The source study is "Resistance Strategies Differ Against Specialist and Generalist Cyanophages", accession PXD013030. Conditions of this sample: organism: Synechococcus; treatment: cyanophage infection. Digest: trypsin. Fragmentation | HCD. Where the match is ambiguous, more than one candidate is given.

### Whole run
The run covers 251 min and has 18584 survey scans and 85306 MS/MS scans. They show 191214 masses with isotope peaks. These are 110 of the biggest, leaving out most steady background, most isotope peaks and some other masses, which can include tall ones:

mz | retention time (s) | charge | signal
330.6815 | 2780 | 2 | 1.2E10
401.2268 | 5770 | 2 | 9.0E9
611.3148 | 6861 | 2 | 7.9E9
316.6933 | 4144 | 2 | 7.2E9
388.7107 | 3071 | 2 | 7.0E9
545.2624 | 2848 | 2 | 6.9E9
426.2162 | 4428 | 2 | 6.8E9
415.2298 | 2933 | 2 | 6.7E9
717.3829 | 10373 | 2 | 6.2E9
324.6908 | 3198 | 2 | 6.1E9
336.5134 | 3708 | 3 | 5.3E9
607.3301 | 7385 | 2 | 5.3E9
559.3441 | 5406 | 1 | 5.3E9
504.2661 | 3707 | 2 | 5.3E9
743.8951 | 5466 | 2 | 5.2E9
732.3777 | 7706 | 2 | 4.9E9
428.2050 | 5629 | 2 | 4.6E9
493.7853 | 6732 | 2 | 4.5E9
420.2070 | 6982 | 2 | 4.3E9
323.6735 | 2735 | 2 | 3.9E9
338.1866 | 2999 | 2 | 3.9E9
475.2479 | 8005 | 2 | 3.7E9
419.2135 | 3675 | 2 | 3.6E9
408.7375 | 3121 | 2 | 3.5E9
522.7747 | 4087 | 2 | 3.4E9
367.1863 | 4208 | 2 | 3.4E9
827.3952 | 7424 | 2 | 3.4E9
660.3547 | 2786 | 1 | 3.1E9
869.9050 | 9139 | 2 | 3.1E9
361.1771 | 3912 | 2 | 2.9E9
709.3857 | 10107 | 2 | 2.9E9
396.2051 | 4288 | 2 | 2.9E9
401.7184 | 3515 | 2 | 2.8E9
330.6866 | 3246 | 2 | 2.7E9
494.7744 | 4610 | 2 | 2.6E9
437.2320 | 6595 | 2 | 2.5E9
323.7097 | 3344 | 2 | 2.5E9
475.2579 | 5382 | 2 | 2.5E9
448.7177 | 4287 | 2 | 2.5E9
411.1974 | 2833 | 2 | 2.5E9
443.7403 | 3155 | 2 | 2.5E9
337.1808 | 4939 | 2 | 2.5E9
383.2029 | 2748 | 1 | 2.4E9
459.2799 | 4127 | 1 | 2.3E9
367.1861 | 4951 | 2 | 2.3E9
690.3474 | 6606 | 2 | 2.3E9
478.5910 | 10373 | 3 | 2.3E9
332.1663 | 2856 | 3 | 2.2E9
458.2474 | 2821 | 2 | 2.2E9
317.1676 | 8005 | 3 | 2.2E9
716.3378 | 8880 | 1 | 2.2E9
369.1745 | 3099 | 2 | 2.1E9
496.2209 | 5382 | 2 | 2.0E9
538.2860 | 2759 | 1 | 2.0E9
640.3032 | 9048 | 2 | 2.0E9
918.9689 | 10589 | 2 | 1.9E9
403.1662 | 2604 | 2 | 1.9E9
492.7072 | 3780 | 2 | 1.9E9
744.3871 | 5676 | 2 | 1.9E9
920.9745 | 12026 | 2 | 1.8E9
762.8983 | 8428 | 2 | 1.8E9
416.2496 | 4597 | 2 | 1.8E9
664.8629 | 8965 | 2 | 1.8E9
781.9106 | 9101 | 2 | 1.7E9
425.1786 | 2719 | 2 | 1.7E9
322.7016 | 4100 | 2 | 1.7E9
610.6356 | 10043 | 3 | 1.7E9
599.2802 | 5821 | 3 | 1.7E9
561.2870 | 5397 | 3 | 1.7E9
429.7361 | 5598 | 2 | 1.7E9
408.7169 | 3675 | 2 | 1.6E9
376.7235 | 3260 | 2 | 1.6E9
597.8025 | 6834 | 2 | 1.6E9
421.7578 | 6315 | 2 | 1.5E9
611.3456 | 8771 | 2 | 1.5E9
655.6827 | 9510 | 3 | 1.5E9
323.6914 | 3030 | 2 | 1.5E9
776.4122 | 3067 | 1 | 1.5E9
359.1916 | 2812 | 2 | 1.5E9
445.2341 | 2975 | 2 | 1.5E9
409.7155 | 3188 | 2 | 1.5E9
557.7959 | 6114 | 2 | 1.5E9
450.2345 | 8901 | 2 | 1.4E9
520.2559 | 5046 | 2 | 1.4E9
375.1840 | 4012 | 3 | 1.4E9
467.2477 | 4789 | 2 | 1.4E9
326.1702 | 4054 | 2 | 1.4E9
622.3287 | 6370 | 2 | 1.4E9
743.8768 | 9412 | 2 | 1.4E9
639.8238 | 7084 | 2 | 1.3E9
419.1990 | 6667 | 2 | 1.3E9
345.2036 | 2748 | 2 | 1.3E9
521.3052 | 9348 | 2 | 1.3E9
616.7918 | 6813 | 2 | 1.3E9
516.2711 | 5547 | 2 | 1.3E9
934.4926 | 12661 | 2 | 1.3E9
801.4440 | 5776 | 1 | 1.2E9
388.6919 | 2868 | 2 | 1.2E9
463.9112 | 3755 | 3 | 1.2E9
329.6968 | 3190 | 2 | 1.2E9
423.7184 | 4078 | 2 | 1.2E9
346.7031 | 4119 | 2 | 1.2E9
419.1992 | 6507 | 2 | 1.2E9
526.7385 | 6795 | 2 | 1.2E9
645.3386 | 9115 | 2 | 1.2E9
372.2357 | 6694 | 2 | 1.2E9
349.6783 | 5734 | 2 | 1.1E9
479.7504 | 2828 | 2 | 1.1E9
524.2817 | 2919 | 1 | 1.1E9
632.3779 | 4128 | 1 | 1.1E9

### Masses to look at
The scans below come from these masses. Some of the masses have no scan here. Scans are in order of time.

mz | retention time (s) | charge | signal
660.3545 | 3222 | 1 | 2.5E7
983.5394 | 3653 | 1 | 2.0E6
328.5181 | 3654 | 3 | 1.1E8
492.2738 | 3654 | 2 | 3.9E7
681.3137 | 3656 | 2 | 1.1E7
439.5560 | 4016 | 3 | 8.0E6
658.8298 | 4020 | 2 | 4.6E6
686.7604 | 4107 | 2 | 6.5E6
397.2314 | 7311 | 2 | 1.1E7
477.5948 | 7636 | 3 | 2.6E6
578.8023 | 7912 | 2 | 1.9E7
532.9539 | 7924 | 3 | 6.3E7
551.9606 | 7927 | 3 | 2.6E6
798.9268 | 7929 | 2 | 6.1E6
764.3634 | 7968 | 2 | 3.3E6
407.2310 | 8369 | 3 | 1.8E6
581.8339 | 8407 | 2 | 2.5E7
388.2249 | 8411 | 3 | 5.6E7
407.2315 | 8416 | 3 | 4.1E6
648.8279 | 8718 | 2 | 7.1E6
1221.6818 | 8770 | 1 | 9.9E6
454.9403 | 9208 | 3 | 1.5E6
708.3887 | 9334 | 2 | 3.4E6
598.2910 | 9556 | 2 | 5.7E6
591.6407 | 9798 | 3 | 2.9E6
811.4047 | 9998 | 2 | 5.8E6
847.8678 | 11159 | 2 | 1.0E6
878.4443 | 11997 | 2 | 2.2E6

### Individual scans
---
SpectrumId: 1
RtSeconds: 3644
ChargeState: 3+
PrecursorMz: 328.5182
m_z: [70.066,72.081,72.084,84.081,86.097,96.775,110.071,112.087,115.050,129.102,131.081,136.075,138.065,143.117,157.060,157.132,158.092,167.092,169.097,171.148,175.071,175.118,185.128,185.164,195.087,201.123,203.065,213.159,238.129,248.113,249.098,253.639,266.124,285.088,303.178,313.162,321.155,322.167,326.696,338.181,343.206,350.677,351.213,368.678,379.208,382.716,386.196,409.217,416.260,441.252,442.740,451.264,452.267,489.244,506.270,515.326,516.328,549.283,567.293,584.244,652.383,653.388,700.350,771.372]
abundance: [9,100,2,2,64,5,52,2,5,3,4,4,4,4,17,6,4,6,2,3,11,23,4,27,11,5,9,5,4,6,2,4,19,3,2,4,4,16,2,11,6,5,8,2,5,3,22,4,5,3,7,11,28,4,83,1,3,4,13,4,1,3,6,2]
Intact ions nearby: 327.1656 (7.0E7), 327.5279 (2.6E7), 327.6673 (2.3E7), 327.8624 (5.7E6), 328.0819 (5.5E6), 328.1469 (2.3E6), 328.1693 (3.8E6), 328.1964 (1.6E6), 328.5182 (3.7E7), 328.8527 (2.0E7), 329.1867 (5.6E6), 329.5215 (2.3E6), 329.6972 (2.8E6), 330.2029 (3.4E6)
Proposed peptide: VLAGHPAYR - 0.99
Labelled peaks: 70.066 = P immonium | 72.081 = V immonium | 86.097 = L/I immonium | 110.071 = H immonium | 112.087 = R-NH3 immonium | 136.075 = Y immonium | 157.132 = internal LA-CO | 158.092 = y1-NH3 | 167.092 = internal GH-CO | 169.097 = internal PA | 175.118 = y1 | 185.128 = internal LA | 185.164 = a2 | 195.087 = internal GH | 213.159 = b2 | 253.639 = y4^2+ | 266.124 = internal AGH | 321.155 = y2-NH3 | 322.167 = y5^2+ | 338.181 = y2 | 350.677 = y6^2+ | 379.208 = internal LAGH | 386.196 = y7^2+ | 409.217 = y3 | 442.740 = y8^2+ | 489.244 = y4-NH3 | 506.270 = y4 | 700.350 = y6

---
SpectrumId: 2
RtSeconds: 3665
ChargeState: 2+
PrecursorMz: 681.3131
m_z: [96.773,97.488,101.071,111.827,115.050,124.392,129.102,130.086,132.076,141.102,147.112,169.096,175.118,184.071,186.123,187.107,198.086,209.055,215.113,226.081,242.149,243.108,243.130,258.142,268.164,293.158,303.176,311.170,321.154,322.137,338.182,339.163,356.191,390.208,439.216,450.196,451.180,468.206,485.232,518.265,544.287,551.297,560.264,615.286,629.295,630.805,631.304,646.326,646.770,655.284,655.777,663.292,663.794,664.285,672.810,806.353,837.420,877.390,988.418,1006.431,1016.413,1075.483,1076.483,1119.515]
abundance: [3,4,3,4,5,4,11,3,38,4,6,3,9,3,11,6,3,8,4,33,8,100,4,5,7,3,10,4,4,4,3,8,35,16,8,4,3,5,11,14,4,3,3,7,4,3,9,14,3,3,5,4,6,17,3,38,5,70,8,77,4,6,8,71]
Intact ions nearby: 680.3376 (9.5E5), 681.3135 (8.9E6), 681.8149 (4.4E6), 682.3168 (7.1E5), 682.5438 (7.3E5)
Proposed peptide: NQLEAC(+57.02)QQSGAR - 0.99
Labelled peaks: 101.071 = Q immonium | 175.118 = y1 | 215.113 = a2 | 226.081 = b2-NH3 | 242.149 = internal QL | 243.108 = b2 | 303.176 = y3 | 338.182 = b3-H2O | 339.163 = b3-NH3 | 356.191 = b3 | 390.208 = y4 | 468.206 = b4-NH3 | 485.232 = b4 | 518.265 = y5 | 560.264 = y10^2+ | 615.286 = y11-H2O^2+ | 629.295 = y6-NH3 | 646.326 = y6 | 806.353 = y7 | 877.390 = y8 | 988.418 = y9-H2O | 1006.431 = y9 | 1119.515 = y10

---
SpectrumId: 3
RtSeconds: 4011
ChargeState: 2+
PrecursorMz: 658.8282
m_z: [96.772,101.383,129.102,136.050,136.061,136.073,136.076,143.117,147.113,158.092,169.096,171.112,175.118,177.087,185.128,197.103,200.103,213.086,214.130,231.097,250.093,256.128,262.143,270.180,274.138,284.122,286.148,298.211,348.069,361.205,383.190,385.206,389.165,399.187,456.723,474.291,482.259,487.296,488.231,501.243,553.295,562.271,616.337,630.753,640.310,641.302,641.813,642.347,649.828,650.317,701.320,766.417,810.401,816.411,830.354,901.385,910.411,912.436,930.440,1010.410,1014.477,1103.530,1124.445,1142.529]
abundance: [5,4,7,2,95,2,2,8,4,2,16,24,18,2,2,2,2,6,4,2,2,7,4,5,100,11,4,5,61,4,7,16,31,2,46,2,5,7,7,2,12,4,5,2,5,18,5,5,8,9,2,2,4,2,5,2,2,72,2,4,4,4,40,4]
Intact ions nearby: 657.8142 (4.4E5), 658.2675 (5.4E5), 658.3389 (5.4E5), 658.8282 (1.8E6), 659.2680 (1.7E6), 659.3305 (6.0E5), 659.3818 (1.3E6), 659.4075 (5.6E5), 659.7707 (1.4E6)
Proposed peptide: GRGTEAEEAIQR - 0.90
Labelled peaks: 158.092 = y1-NH3 | 175.118 = y1 | 197.103 = b2-NH3 | 214.130 = b2 | 286.148 = y2-NH3 | 487.296 = y4 | 501.243 = b5 | 616.337 = y5 | 649.828 = parent-H2O^2+ | 650.317 = parent-NH3^2+ | 701.320 = b7 | 816.411 = y7 | 830.354 = b8 | 901.385 = b9 | 1014.477 = b10 | 1103.530 = y10 | 1142.529 = b11

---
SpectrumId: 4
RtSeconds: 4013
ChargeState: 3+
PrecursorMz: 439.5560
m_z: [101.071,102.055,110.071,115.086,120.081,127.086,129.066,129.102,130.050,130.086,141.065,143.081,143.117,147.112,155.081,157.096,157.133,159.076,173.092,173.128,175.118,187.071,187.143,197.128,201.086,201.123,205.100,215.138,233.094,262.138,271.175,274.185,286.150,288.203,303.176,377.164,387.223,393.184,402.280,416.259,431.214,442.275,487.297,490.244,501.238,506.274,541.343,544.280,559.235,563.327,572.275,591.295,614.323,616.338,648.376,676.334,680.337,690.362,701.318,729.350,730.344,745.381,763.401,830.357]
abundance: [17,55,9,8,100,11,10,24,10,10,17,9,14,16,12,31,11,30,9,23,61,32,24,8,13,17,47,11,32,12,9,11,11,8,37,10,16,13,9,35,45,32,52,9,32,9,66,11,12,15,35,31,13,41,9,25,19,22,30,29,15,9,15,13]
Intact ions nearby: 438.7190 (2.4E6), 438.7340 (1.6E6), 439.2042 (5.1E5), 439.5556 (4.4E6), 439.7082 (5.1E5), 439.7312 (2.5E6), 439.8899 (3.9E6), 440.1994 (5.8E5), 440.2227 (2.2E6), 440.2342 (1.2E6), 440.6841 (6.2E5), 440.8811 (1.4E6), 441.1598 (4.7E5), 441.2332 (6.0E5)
Same neutral mass as scan 3, at another charge and at about the same time. The peaks in common include that scan's b5, b7, b8, y1, y4 and y5.
Proposed peptide: GRGTEAEEAIQR - 0.99
Labelled peaks: 101.071 = Q immonium | 102.055 = E immonium | 175.118 = y1 | 286.150 = y2-NH3 | 303.176 = y2 | 416.259 = y3 | 487.297 = y4 | 501.238 = b5 | 544.280 = a6 | 572.275 = b6 | 616.338 = y5 | 701.318 = b7 | 745.381 = y6 | 830.357 = b8

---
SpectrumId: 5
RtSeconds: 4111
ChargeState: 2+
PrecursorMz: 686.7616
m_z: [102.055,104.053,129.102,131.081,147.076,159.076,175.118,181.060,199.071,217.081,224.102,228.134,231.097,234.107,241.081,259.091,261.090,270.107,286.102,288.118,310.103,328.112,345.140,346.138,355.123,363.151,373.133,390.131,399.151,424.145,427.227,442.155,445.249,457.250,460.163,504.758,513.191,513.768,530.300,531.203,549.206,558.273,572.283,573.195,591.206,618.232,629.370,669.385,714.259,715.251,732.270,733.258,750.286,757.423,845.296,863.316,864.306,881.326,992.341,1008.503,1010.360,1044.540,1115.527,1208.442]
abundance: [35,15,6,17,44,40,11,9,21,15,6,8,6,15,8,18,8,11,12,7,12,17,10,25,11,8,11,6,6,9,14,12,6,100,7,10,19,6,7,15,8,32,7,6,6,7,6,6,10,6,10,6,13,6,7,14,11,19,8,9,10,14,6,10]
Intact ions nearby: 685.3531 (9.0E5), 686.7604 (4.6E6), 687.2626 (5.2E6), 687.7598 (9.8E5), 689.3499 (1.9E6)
Proposed peptide: ESSSSASNMEESAG - 0.98
Labelled peaks: 102.055 = a1 | 104.053 = M immonium | 147.076 = y2 | 199.071 = b2-H2O | 217.081 = b2 | 234.107 = y3 | 270.107 = internal ESA-H2O | 286.102 = b3-H2O | 288.118 = internal ESA | 345.140 = y4-H2O | 363.151 = y4 | 373.133 = b4-H2O | 390.131 = internal MEE | 460.163 = b5-H2O | 531.203 = b6-H2O | 549.206 = b6 | 618.232 = b7-H2O | 732.270 = b8-H2O | 733.258 = b8-NH3 | 750.286 = b8 | 863.316 = b9-H2O | 864.306 = b9-NH3 | 881.326 = b9 | 1010.360 = b10 | 1208.442 = b12-H2O

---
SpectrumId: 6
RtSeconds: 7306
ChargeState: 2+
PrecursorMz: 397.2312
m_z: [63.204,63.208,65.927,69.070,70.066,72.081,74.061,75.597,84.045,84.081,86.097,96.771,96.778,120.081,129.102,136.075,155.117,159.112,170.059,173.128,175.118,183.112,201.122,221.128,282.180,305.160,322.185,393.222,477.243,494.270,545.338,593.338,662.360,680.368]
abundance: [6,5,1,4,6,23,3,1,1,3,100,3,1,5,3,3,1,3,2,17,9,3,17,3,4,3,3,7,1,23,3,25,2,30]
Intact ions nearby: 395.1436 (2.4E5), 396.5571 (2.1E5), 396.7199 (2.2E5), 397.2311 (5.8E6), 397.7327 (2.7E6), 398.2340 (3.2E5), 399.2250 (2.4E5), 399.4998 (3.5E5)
Proposed peptide: ISVTAFR - 0.99
Labelled peaks: 72.081 = V immonium | 74.061 = T immonium | 86.097 = L/I immonium | 120.081 = F immonium | 173.128 = a2 | 175.118 = y1 | 183.112 = b2-H2O | 201.122 = b2 | 282.180 = b3-H2O | 305.160 = y2-NH3 | 322.185 = y2 | 393.222 = y3 | 477.243 = y4-NH3 | 494.270 = y4 | 593.338 = y5 | 662.360 = y6-H2O | 680.368 = y6

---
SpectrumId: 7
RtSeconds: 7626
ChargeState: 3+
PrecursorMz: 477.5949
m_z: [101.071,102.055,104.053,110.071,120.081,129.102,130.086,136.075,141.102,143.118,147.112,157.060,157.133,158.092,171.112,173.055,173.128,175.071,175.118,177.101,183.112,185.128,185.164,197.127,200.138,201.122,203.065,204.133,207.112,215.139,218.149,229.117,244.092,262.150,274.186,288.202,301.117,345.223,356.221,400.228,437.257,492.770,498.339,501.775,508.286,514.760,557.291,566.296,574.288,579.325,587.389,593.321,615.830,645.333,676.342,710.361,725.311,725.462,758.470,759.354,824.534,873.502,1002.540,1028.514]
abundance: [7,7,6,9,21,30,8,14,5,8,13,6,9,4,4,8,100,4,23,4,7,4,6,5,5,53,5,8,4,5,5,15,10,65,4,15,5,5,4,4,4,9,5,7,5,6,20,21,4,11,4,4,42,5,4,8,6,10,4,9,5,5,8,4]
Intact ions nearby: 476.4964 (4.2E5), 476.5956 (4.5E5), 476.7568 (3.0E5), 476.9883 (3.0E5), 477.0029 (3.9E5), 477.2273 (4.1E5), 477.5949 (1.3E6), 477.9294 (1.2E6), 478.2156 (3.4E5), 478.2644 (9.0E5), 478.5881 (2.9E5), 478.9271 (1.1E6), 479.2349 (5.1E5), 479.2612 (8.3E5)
Proposed peptide: SLVEEDK(+57.02)LELAK - 0.55; SLVEEDKLE(+57.02)LAK - 0.15
Labelled peaks, taking the likeliest candidate: 102.055 = E immonium | 129.102 = y1-H2O | 130.086 = y1-NH3 | 147.112 = y1 | 157.133 = internal LA-CO | 173.128 = a2 | 183.112 = b2-H2O | 185.128 = internal LA | 200.138 = y2-H2O | 201.122 = b2 | 218.149 = y2 | 229.117 = internal VE | 437.257 = y7^2+ | 492.770 = y8-H2O^2+ | 501.775 = y8^2+ | 557.291 = y9-H2O^2+ | 566.296 = y9^2+ | 615.830 = y10^2+ | 758.470 = y6 | 873.502 = y7 | 1002.540 = y8

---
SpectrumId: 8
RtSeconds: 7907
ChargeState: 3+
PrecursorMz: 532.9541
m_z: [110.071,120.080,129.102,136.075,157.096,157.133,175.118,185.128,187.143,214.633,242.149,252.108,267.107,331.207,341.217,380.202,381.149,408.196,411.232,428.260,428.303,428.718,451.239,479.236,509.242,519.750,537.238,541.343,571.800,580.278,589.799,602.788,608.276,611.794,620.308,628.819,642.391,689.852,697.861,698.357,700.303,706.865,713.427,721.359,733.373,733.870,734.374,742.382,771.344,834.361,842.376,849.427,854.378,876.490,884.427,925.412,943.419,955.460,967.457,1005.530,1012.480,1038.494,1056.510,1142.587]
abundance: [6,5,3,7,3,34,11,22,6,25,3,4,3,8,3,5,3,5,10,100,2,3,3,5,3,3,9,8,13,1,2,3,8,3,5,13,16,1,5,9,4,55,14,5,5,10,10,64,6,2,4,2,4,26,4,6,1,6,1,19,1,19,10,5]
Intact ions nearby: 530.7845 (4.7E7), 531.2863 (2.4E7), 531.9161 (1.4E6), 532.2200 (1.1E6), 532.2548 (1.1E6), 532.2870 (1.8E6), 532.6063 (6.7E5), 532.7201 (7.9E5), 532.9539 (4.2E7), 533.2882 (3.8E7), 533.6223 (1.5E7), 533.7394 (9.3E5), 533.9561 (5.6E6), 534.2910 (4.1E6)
Proposed peptide: IAGVNHEYATIPGVR - 0.99
Labelled peaks: 110.071 = H immonium | 129.102 = internal GV-CO | 136.075 = Y immonium | 157.096 = internal GV | 157.133 = a2 | 175.118 = y1 | 185.128 = b2 | 214.633 = y4^2+ | 242.149 = b3 | 252.108 = internal NH | 267.107 = internal HE | 331.207 = y3 | 341.217 = b4 | 381.149 = internal NHE | 408.196 = internal GVNH | 411.232 = y4-NH3 | 428.260 = y4 | 519.750 = b10-H2O^2+ | 541.343 = y5 | 571.800 = y10^2+ | 620.308 = y11-NH3^2+ | 628.819 = y11^2+ | 642.391 = y6 | 697.861 = y13-H2O^2+ | 698.357 = y13-NH3^2+ | 706.865 = y13^2+ | 713.427 = y7 | 721.359 = b7 | 733.373 = y14-H2O^2+ | 733.870 = y14-NH3^2+ | 734.374 = y14-NH3^2+ iso1 | 742.382 = y14^2+ | 876.490 = y8 | 884.427 = b8 | 955.460 = b9 | 1005.530 = y9 | 1038.494 = b10-H2O | 1056.510 = b10 | 1142.587 = y10

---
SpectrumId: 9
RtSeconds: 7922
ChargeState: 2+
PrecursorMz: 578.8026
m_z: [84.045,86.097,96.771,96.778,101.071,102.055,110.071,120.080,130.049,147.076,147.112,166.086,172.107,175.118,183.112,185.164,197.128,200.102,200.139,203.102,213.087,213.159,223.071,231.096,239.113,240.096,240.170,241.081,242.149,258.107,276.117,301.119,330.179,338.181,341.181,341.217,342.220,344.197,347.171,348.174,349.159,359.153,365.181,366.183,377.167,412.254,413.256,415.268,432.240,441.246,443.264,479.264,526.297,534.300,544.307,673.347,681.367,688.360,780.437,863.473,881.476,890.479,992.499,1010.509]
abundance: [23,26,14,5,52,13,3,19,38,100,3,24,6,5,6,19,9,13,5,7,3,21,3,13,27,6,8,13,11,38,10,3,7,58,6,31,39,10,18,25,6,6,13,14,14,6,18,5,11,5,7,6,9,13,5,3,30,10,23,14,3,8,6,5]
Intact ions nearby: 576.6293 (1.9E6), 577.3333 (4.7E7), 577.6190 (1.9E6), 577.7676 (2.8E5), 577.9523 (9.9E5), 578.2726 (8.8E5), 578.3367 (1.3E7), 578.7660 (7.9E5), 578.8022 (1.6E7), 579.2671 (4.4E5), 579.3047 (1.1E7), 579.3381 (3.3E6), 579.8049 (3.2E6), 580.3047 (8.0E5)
Proposed peptide: THVPVFVTEQ - 0.99
Labelled peaks: 84.045 = E-H2O immonium | 101.071 = Q immonium | 102.055 = E immonium | 110.071 = H immonium | 120.080 = F immonium | 130.049 = y1-NH3 | 147.076 = y1 | 197.128 = internal VP | 203.102 = internal TE-CO | 213.087 = internal TE-H2O | 231.096 = internal TE | 239.113 = b2 | 258.107 = y2-H2O | 276.117 = y2 | 338.181 = b3 | 344.197 = internal PVF | 359.153 = y3-H2O | 377.167 = y3 | 432.240 = b8-H2O^2+ | 441.246 = b8^2+ | 443.264 = internal VPVF | 534.300 = b5 | 544.307 = internal PVFVT | 681.367 = b6 | 780.437 = b7 | 863.473 = b8-H2O | 881.476 = b8

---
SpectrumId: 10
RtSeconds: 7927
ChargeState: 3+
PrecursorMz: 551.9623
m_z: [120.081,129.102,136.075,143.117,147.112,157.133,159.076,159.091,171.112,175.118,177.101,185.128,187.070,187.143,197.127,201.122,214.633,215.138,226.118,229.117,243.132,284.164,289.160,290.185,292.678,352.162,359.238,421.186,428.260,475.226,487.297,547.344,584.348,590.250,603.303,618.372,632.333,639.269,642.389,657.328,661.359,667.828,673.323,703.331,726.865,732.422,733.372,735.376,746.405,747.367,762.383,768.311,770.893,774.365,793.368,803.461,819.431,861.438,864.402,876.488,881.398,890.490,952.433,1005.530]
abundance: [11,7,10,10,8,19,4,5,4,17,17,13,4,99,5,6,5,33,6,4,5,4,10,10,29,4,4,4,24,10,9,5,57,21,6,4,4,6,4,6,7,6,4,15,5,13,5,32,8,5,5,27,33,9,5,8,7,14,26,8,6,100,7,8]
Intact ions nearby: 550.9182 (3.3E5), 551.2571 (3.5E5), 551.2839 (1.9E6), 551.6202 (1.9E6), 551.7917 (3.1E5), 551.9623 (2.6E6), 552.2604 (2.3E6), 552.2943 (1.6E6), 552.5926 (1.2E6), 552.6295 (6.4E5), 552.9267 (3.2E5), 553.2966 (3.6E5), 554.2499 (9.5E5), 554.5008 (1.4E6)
Relative to scan 8, the neutral mass is about 57.02 Da heavier. The peaks in common include scan 8's b2, y1, y4, y4^2+, y6, y8 and y9. Moved by the same mass, divided by the ion's charge: scan 8's y11^2+ to 657.328, y13^2+ to 735.376, y14^2+ to 770.893.
Proposed peptide: IAGVNH(+57.02)EYATIPGVR - 0.70
Labelled peaks: 136.075 = Y immonium | 157.133 = a2 | 175.118 = y1 | 185.128 = b2 | 214.633 = y4^2+ | 428.260 = y4 | 642.389 = y6 | 657.328 = y11^2+ | 726.865 = y13-NH3^2+ | 735.376 = y13^2+ | 762.383 = y14-NH3^2+ | 770.893 = y14^2+ | 876.488 = y8 | 1005.530 = y9

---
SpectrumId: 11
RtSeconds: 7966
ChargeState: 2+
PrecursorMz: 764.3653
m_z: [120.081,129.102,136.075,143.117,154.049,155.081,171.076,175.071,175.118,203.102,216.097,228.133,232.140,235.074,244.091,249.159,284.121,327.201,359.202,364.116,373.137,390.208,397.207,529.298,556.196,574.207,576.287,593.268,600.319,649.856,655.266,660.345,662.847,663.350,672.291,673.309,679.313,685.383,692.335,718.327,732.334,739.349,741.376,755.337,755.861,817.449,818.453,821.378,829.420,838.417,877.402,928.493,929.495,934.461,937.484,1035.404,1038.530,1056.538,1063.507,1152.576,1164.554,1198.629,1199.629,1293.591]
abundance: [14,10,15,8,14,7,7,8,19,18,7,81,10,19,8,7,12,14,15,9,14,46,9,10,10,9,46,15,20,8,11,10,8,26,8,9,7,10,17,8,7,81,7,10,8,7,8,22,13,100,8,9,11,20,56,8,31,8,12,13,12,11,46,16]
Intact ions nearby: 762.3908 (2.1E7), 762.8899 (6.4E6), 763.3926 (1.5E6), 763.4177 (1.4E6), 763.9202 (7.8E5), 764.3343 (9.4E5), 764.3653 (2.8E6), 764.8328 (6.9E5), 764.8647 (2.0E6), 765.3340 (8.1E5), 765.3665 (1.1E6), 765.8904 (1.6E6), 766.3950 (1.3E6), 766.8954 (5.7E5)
Proposed peptide: SSSNNTVVYWGTGR - 0.90
Labelled peaks: 136.075 = Y immonium | 175.071 = b2 | 175.118 = y1 | 216.097 = internal NT | 232.140 = y2 | 244.091 = b3-H2O | 390.208 = y4 | 574.207 = b6-NH3 | 576.287 = y5 | 672.291 = b7-H2O | 739.349 = y6 | 838.417 = y7 | 937.484 = y8 | 1038.530 = y9 | 1152.576 = y10

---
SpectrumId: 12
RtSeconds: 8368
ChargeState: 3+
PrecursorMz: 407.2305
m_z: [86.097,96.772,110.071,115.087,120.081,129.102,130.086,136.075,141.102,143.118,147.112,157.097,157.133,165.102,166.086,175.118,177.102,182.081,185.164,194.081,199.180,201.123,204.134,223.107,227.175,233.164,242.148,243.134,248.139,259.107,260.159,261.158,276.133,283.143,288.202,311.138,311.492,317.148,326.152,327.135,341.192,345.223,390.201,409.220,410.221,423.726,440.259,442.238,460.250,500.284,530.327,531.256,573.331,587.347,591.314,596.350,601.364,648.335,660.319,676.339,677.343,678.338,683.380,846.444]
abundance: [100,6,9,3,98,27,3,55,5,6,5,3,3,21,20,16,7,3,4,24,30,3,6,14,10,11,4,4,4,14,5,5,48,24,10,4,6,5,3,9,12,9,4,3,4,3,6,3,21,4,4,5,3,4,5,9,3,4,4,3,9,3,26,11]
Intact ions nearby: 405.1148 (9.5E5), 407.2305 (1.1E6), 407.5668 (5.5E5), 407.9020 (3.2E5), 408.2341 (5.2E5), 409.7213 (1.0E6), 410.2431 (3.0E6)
Proposed peptide: ILFYSGVVH(+57.02)K - 0.75
Labelled peaks: 86.097 = L/I immonium | 110.071 = H immonium | 120.081 = F immonium | 129.102 = y1-H2O | 130.086 = y1-NH3 | 136.075 = Y immonium | 147.112 = y1 | 157.097 = internal GV | 199.180 = a2 | 227.175 = b2 | 233.164 = internal LF-CO | 261.158 = internal LF | 283.143 = internal FY-CO | 311.138 = internal FY | 341.192 = y2 | 423.726 = y7^2+ | 440.259 = y3 | 596.350 = y5 | 683.380 = y6 | 846.444 = y7

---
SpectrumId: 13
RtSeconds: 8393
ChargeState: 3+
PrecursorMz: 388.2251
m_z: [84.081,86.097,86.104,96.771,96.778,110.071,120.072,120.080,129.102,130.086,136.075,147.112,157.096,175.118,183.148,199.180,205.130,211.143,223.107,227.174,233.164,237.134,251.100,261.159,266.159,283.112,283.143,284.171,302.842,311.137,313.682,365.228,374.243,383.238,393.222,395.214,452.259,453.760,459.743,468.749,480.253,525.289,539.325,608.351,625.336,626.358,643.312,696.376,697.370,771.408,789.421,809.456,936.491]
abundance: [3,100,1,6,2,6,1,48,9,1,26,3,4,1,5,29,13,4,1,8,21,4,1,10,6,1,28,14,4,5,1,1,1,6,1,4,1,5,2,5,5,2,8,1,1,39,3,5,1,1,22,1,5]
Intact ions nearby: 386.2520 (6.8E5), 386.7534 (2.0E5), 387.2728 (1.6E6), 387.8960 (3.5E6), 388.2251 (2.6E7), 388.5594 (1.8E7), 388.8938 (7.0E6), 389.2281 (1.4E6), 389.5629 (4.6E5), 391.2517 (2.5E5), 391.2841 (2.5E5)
Proposed peptide: ILFYSGVVHK - 0.99
Labelled peaks: 84.081 = K-NH3 immonium | 86.097 = L/I immonium | 110.071 = H immonium | 120.080 = F immonium | 129.102 = y1-H2O | 130.086 = y1-NH3 | 136.075 = Y immonium | 147.112 = y1 | 157.096 = internal GV | 199.180 = a2 | 223.107 = internal YS-CO | 227.174 = b2 | 233.164 = internal LF-CO | 237.134 = internal VH | 251.100 = internal YS | 261.159 = internal LF | 266.159 = y2-H2O | 283.143 = internal FY-CO | 284.171 = y2 | 311.137 = internal FY | 313.682 = y6^2+ | 365.228 = y3-H2O | 374.243 = b3 | 383.238 = y3 | 393.222 = internal GVVH | 395.214 = y7^2+ | 459.743 = y8-H2O^2+ | 468.749 = y8^2+ | 525.289 = y9^2+ | 539.325 = y5 | 608.351 = y6-H2O | 626.358 = y6 | 771.408 = y7-H2O | 789.421 = y7 | 936.491 = y8

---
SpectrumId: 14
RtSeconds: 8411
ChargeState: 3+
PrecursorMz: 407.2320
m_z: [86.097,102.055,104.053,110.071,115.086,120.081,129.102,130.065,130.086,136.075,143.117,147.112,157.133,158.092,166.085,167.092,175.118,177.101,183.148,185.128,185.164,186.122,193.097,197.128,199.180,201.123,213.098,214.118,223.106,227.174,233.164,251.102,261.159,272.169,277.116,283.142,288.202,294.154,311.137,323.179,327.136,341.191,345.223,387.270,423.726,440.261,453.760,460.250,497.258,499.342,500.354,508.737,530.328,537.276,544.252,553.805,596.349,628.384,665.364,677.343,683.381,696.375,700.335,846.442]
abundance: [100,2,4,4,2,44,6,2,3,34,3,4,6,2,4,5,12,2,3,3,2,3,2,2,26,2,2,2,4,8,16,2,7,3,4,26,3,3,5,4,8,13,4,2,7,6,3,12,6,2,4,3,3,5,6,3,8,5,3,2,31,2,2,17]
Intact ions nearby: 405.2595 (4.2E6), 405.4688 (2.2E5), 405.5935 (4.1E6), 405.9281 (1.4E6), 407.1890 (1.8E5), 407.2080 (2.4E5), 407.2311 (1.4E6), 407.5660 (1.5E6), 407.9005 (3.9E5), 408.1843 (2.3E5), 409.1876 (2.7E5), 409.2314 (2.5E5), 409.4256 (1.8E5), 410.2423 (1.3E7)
Against scan 13, this peptide measures about 57.02 Da heavier. The peaks in common include that scan's b2 and y1. Moved by the same mass: that scan's y2 to 341.191, y3 to 440.261, y5 to 596.349, y6 to 683.381, y7 to 846.442.
Proposed peptide: ILFYSGVVH(+57.02)K - 0.90
Labelled peaks: 86.097 = L/I immonium | 110.071 = H immonium | 120.081 = F immonium | 129.102 = y1-H2O | 130.086 = y1-NH3 | 136.075 = Y immonium | 147.112 = y1 | 199.180 = a2 | 223.106 = internal YS-CO | 227.174 = b2 | 233.164 = internal LF-CO | 251.102 = internal YS | 261.159 = internal LF | 283.142 = internal FY-CO | 294.154 = internal VH(+57.02) | 311.137 = internal FY | 323.179 = y2-H2O | 341.191 = y2 | 423.726 = y7^2+ | 440.261 = y3 | 497.258 = y8^2+ | 553.805 = y9^2+ | 596.349 = y5 | 665.364 = y6-H2O | 683.381 = y6 | 846.442 = y7

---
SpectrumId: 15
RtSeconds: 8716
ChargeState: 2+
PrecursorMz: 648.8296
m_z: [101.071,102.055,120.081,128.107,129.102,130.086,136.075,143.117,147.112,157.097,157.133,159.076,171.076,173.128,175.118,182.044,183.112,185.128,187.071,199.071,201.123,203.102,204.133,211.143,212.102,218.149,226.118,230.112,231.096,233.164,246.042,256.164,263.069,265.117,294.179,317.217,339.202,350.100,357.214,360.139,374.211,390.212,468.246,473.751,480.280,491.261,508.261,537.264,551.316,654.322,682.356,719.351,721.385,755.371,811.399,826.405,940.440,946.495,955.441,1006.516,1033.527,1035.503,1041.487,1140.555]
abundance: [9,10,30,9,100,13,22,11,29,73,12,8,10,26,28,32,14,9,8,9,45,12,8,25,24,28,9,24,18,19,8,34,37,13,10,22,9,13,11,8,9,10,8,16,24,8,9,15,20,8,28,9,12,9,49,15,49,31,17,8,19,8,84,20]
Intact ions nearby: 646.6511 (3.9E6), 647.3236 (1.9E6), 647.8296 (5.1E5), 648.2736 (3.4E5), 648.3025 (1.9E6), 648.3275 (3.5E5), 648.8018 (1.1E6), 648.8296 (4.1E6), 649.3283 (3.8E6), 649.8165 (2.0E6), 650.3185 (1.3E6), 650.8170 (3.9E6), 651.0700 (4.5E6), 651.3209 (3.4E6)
Proposed peptide: GVVTEEMAYVAK - 0.99
Labelled peaks: 102.055 = E immonium | 129.102 = a2 | 130.086 = y1-NH3 | 136.075 = Y immonium | 147.112 = y1 | 157.097 = b2 | 201.123 = y2-NH3 | 203.102 = internal TE-CO | 218.149 = y2 | 231.096 = internal TE | 256.164 = b3 | 317.217 = y3 | 339.202 = b4-H2O | 357.214 = b4 | 360.139 = internal TEE | 468.246 = b5-H2O | 480.280 = y4 | 551.316 = y5 | 682.356 = y6 | 811.399 = y7 | 940.440 = y8 | 1041.487 = y9 | 1140.555 = y10

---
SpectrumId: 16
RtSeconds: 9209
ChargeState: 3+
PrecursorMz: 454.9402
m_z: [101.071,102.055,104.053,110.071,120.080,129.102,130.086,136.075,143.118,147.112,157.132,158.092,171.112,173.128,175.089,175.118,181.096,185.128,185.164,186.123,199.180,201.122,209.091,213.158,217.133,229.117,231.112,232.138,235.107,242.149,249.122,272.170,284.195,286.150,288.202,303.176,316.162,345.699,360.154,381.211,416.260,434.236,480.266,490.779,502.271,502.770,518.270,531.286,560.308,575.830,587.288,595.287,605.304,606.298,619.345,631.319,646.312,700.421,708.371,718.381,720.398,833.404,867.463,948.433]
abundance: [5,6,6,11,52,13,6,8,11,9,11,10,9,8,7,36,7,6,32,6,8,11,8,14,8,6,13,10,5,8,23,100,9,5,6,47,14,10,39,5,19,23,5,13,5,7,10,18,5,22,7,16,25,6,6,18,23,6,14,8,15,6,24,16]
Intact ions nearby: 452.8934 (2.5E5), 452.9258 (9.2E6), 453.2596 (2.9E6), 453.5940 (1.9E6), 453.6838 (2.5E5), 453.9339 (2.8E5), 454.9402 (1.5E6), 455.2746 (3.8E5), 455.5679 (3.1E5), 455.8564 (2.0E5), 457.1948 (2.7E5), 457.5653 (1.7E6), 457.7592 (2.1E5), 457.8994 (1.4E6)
Proposed peptide: VLGLIFTK(+57.02)ASTR - 0.70
Labelled peaks: 120.080 = F immonium | 158.092 = y1-NH3 | 175.118 = y1 | 185.164 = a2 | 213.158 = b2 | 284.195 = internal LGL | 434.236 = y4 | 490.779 = y8^2+ | 575.830 = y10^2+ | 619.345 = y5 | 720.398 = y6 | 867.463 = y7

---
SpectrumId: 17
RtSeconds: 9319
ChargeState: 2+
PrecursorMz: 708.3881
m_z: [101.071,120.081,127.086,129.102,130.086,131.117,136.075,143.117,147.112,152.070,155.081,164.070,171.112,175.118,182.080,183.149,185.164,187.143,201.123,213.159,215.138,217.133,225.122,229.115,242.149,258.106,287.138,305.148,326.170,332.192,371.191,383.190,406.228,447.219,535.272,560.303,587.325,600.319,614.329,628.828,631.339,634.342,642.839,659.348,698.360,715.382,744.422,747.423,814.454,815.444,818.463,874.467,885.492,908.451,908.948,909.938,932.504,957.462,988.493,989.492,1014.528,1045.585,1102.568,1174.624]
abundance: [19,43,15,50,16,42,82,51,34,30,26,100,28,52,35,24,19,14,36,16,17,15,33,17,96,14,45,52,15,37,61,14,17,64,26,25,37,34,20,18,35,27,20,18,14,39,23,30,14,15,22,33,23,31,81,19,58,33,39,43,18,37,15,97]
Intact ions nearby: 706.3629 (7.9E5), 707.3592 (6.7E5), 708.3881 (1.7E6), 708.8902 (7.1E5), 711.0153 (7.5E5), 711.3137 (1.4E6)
Proposed peptide: LQEINALVESTAK - 0.99
Labelled peaks: 101.071 = Q immonium | 129.102 = y1-H2O | 130.086 = y1-NH3 | 147.112 = y1 | 201.123 = y2-NH3 | 225.122 = b2-NH3 | 242.149 = b2 | 371.191 = b3 | 406.228 = y4 | 535.272 = y5 | 634.342 = y6 | 642.839 = y12-H2O^2+ | 747.423 = y7 | 818.463 = y8 | 932.504 = y9 | 1045.585 = y10 | 1174.624 = y11

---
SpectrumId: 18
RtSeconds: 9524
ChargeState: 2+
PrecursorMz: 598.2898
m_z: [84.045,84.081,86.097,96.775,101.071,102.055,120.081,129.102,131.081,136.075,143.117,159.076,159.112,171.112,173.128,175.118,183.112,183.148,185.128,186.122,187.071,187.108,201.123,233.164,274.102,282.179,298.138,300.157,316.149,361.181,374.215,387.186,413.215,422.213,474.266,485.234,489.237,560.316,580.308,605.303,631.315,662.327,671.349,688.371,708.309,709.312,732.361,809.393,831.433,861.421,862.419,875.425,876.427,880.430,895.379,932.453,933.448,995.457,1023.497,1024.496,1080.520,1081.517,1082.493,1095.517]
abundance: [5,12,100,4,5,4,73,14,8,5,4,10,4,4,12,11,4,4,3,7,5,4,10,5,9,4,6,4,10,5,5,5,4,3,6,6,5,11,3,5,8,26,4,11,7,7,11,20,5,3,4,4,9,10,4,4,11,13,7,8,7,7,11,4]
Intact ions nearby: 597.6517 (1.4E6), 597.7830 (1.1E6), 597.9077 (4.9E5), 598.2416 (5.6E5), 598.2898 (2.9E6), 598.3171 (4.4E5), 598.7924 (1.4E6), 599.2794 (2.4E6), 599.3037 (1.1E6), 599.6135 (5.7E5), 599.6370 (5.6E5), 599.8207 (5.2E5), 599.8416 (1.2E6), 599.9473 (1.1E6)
Proposed peptide: LSDAFGMIGER - 0.99
Labelled peaks: 84.045 = E-H2O immonium | 86.097 = L/I immonium | 102.055 = E immonium | 120.081 = F immonium | 143.117 = internal IG-CO | 159.076 = internal DA-CO | 171.112 = internal IG | 173.128 = a2 | 175.118 = y1 | 183.112 = b2-H2O | 187.071 = internal DA | 201.123 = b2 | 274.102 = internal SDA | 298.138 = b3-H2O | 316.149 = b3 | 361.181 = y3 | 387.186 = b4 | 474.266 = y4 | 605.303 = y5 | 662.327 = y6 | 809.393 = y7 | 862.419 = y8-H2O | 880.430 = y8 | 995.457 = y9 | 1082.493 = y10

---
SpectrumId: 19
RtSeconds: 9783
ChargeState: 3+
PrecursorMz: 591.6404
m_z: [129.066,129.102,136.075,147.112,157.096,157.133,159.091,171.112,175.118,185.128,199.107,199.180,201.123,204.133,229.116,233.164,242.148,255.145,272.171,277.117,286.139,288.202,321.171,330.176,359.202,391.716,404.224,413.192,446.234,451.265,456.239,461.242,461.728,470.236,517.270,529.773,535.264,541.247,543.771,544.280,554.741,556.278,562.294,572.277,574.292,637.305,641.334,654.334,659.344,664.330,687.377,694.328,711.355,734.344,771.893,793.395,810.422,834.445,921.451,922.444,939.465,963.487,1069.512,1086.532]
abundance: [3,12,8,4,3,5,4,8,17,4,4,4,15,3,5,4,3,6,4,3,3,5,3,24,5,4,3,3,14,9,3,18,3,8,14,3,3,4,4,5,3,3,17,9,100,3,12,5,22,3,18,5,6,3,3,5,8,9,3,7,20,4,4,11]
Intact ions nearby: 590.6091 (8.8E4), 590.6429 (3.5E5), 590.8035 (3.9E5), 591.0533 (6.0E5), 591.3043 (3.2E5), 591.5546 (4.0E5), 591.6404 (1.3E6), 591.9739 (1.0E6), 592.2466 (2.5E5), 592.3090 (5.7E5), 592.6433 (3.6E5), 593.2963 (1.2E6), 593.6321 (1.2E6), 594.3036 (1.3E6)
Proposed peptide: QFHQIGVEFLGASSPR - 0.99
Labelled peaks: 129.066 = internal GA | 129.102 = internal GV-CO | 157.096 = internal GV | 171.112 = internal IG | 175.118 = y1 | 201.123 = internal VE-CO | 229.116 = internal VE | 242.148 = internal QI | 255.145 = y2-NH3 | 272.171 = y2 | 277.117 = internal EF | 286.139 = internal GVE | 359.202 = y3 | 413.192 = b3 | 446.234 = y4 | 461.728 = b8-NH3^2+ | 470.236 = b8^2+ | 517.270 = y5 | 541.247 = b4 | 543.771 = b9^2+ | 556.278 = y6-H2O | 574.292 = y6 | 637.305 = b5-NH3 | 654.334 = b5 | 687.377 = y7 | 694.328 = b6-NH3 | 711.355 = b6 | 793.395 = b7-NH3 | 810.422 = b7 | 834.445 = y8 | 921.451 = b8-H2O | 922.444 = b8-NH3 | 939.465 = b8 | 963.487 = y9 | 1069.512 = b9-NH3 | 1086.532 = b9

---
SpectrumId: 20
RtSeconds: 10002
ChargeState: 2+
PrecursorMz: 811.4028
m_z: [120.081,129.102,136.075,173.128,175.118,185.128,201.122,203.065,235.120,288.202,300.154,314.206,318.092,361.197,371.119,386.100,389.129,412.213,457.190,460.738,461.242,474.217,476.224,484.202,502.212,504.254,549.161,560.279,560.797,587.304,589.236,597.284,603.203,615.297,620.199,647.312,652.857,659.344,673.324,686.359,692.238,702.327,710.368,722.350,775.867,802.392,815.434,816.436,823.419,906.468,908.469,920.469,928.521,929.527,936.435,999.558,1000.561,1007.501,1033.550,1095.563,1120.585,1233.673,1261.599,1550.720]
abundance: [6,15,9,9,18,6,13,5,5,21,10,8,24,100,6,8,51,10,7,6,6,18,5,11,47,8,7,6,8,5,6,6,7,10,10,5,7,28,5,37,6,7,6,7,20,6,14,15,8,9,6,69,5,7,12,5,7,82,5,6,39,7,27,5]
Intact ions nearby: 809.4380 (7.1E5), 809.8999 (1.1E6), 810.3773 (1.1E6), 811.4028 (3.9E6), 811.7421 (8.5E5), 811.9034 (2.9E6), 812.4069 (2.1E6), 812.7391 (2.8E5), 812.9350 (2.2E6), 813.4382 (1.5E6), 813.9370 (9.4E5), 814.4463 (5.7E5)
Proposed peptide: SDDALISPHPLDWR - 0.99
Labelled peaks: 173.128 = internal IS-CO | 175.118 = y1 | 185.128 = internal AL | 201.122 = internal IS | 203.065 = b2 | 235.120 = internal PH | 300.154 = internal DAL | 314.206 = internal LIS | 318.092 = b3 | 361.197 = y2 | 371.119 = b4-H2O | 389.129 = b4 | 460.738 = y7^2+ | 461.242 = y7^2+ iso1 | 474.217 = a5 | 476.224 = y3 | 484.202 = b5-H2O | 502.212 = b5 | 504.254 = y8^2+ | 560.279 = internal PHPLD | 560.797 = y9^2+ | 587.304 = a6 | 597.284 = b6-H2O | 615.297 = b6 | 652.857 = y11^2+ | 686.359 = y5 | 702.327 = b7 | 710.368 = y12^2+ | 802.392 = parent-H2O^2+ | 823.419 = y6 | 920.469 = y7 | 936.435 = b9 | 1007.501 = y8 | 1120.585 = y9 | 1233.673 = y10 | 1261.599 = b12

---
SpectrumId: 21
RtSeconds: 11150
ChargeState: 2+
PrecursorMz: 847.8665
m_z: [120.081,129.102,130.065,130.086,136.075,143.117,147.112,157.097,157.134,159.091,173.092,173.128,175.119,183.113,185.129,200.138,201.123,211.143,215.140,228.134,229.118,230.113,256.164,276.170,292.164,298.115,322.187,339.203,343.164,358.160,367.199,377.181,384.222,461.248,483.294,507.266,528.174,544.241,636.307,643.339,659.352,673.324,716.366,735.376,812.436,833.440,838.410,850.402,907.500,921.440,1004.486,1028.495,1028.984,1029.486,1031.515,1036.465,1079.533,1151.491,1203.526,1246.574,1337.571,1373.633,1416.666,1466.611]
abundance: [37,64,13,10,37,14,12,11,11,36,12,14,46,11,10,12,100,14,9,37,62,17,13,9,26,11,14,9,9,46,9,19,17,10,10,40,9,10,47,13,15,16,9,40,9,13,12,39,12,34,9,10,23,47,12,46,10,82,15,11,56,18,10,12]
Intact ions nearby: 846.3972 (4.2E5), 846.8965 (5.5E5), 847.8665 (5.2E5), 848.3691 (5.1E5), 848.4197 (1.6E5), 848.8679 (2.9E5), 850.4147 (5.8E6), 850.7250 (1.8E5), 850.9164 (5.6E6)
Proposed peptide: DLEWDDADVEGQFR - 0.99
Labelled peaks: 120.081 = F immonium | 159.091 = W immonium | 175.119 = y1 | 201.123 = a2 | 229.118 = b2 | 322.187 = y2 | 358.160 = b3 | 507.266 = y4 | 544.241 = b4 | 636.307 = y5 | 735.376 = y6 | 850.402 = y7 | 921.440 = y8 | 1036.465 = y9 | 1151.491 = y10 | 1337.571 = y11 | 1466.611 = y12

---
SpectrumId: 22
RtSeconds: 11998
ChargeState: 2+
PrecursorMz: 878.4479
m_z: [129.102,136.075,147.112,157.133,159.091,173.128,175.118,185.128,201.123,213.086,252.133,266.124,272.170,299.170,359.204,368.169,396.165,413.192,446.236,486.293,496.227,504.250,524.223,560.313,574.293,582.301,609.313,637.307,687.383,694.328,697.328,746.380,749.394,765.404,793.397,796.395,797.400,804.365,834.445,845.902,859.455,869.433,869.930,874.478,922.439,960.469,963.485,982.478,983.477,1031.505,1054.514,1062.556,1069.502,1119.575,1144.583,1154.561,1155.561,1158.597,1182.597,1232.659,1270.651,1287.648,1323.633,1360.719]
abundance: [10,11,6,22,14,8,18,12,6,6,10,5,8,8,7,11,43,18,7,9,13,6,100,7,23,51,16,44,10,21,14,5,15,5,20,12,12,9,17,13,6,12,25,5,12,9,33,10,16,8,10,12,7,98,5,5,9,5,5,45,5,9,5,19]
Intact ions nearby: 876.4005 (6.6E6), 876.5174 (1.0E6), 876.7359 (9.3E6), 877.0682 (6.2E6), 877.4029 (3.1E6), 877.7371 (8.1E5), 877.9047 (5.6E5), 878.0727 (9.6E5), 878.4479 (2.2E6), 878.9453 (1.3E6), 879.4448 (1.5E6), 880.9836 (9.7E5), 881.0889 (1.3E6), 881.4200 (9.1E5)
Compared with scan 19, this peptide measures about 17.02 Da lighter. The peaks in common include scan 19's y1, y2, y3, y4, y6, y7, y8 and y9. Shifted by that mass: scan 19's b3 to 396.165, b4 to 524.223, b5 to 637.307, b6 to 694.328, b7 to 793.397.
Proposed peptide: (-17.03)-QFHQIGVEFLGASSPR - 0.90
Labelled peaks: 175.118 = y1 | 266.124 = internal HQ | 272.170 = y2 | 299.170 = internal QIG | 359.204 = y3 | 368.169 = a3 | 396.165 = b3 | 413.192 = internal FHQ | 446.236 = y4 | 496.227 = a4 | 524.223 = b4 | 574.293 = y6 | 609.313 = a5 | 637.307 = b5 | 687.383 = y7 | 694.328 = b6 | 749.394 = y14^2+ | 765.404 = a7 | 793.397 = b7 | 834.445 = y8 | 869.433 = parent-H2O^2+ | 869.930 = parent-NH3^2+ | 922.439 = b8 | 963.485 = y9 | 1062.556 = y10 | 1069.502 = b9 | 1119.575 = y11 | 1182.597 = b10 | 1232.659 = y12 | 1360.719 = y13

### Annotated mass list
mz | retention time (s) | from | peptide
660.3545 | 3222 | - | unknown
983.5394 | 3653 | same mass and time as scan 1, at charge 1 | VLAGHPAYR
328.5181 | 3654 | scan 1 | VLAGHPAYR
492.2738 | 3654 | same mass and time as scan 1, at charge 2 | VLAGHPAYR
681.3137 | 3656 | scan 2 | NQLEAC(+57.02)QQSGAR
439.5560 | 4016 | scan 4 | GRGTEAEEAIQR
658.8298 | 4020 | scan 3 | GRGTEAEEAIQR
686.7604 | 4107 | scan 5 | ESSSSASNMEESAG
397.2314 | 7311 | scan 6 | ISVTAFR
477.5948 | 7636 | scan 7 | SLVEEDK(+57.02)LELAK (uncertain)
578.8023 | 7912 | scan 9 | THVPVFVTEQ
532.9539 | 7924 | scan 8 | IAGVNHEYATIPGVR
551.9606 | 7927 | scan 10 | IAGVNH(+57.02)EYATIPGVR (uncertain)
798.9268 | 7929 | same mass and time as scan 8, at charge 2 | IAGVNHEYATIPGVR
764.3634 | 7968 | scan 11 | SSSNNTVVYWGTGR
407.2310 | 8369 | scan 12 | ILFYSGVVH(+57.02)K (uncertain)
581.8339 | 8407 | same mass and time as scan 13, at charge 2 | ILFYSGVVHK
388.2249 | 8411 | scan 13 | ILFYSGVVHK
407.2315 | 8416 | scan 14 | ILFYSGVVH(+57.02)K
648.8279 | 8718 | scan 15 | GVVTEEMAYVAK
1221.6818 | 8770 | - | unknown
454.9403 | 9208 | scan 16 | VLGLIFTK(+57.02)ASTR (uncertain)
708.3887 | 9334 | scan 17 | LQEINALVESTAK
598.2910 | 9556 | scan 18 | LSDAFGMIGER
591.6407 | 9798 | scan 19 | QFHQIGVEFLGASSPR
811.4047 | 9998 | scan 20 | SDDALISPHPLDWR
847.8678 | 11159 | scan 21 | DLEWDDADVEGQFR
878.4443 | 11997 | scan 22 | (-17.03)-QFHQIGVEFLGASSPR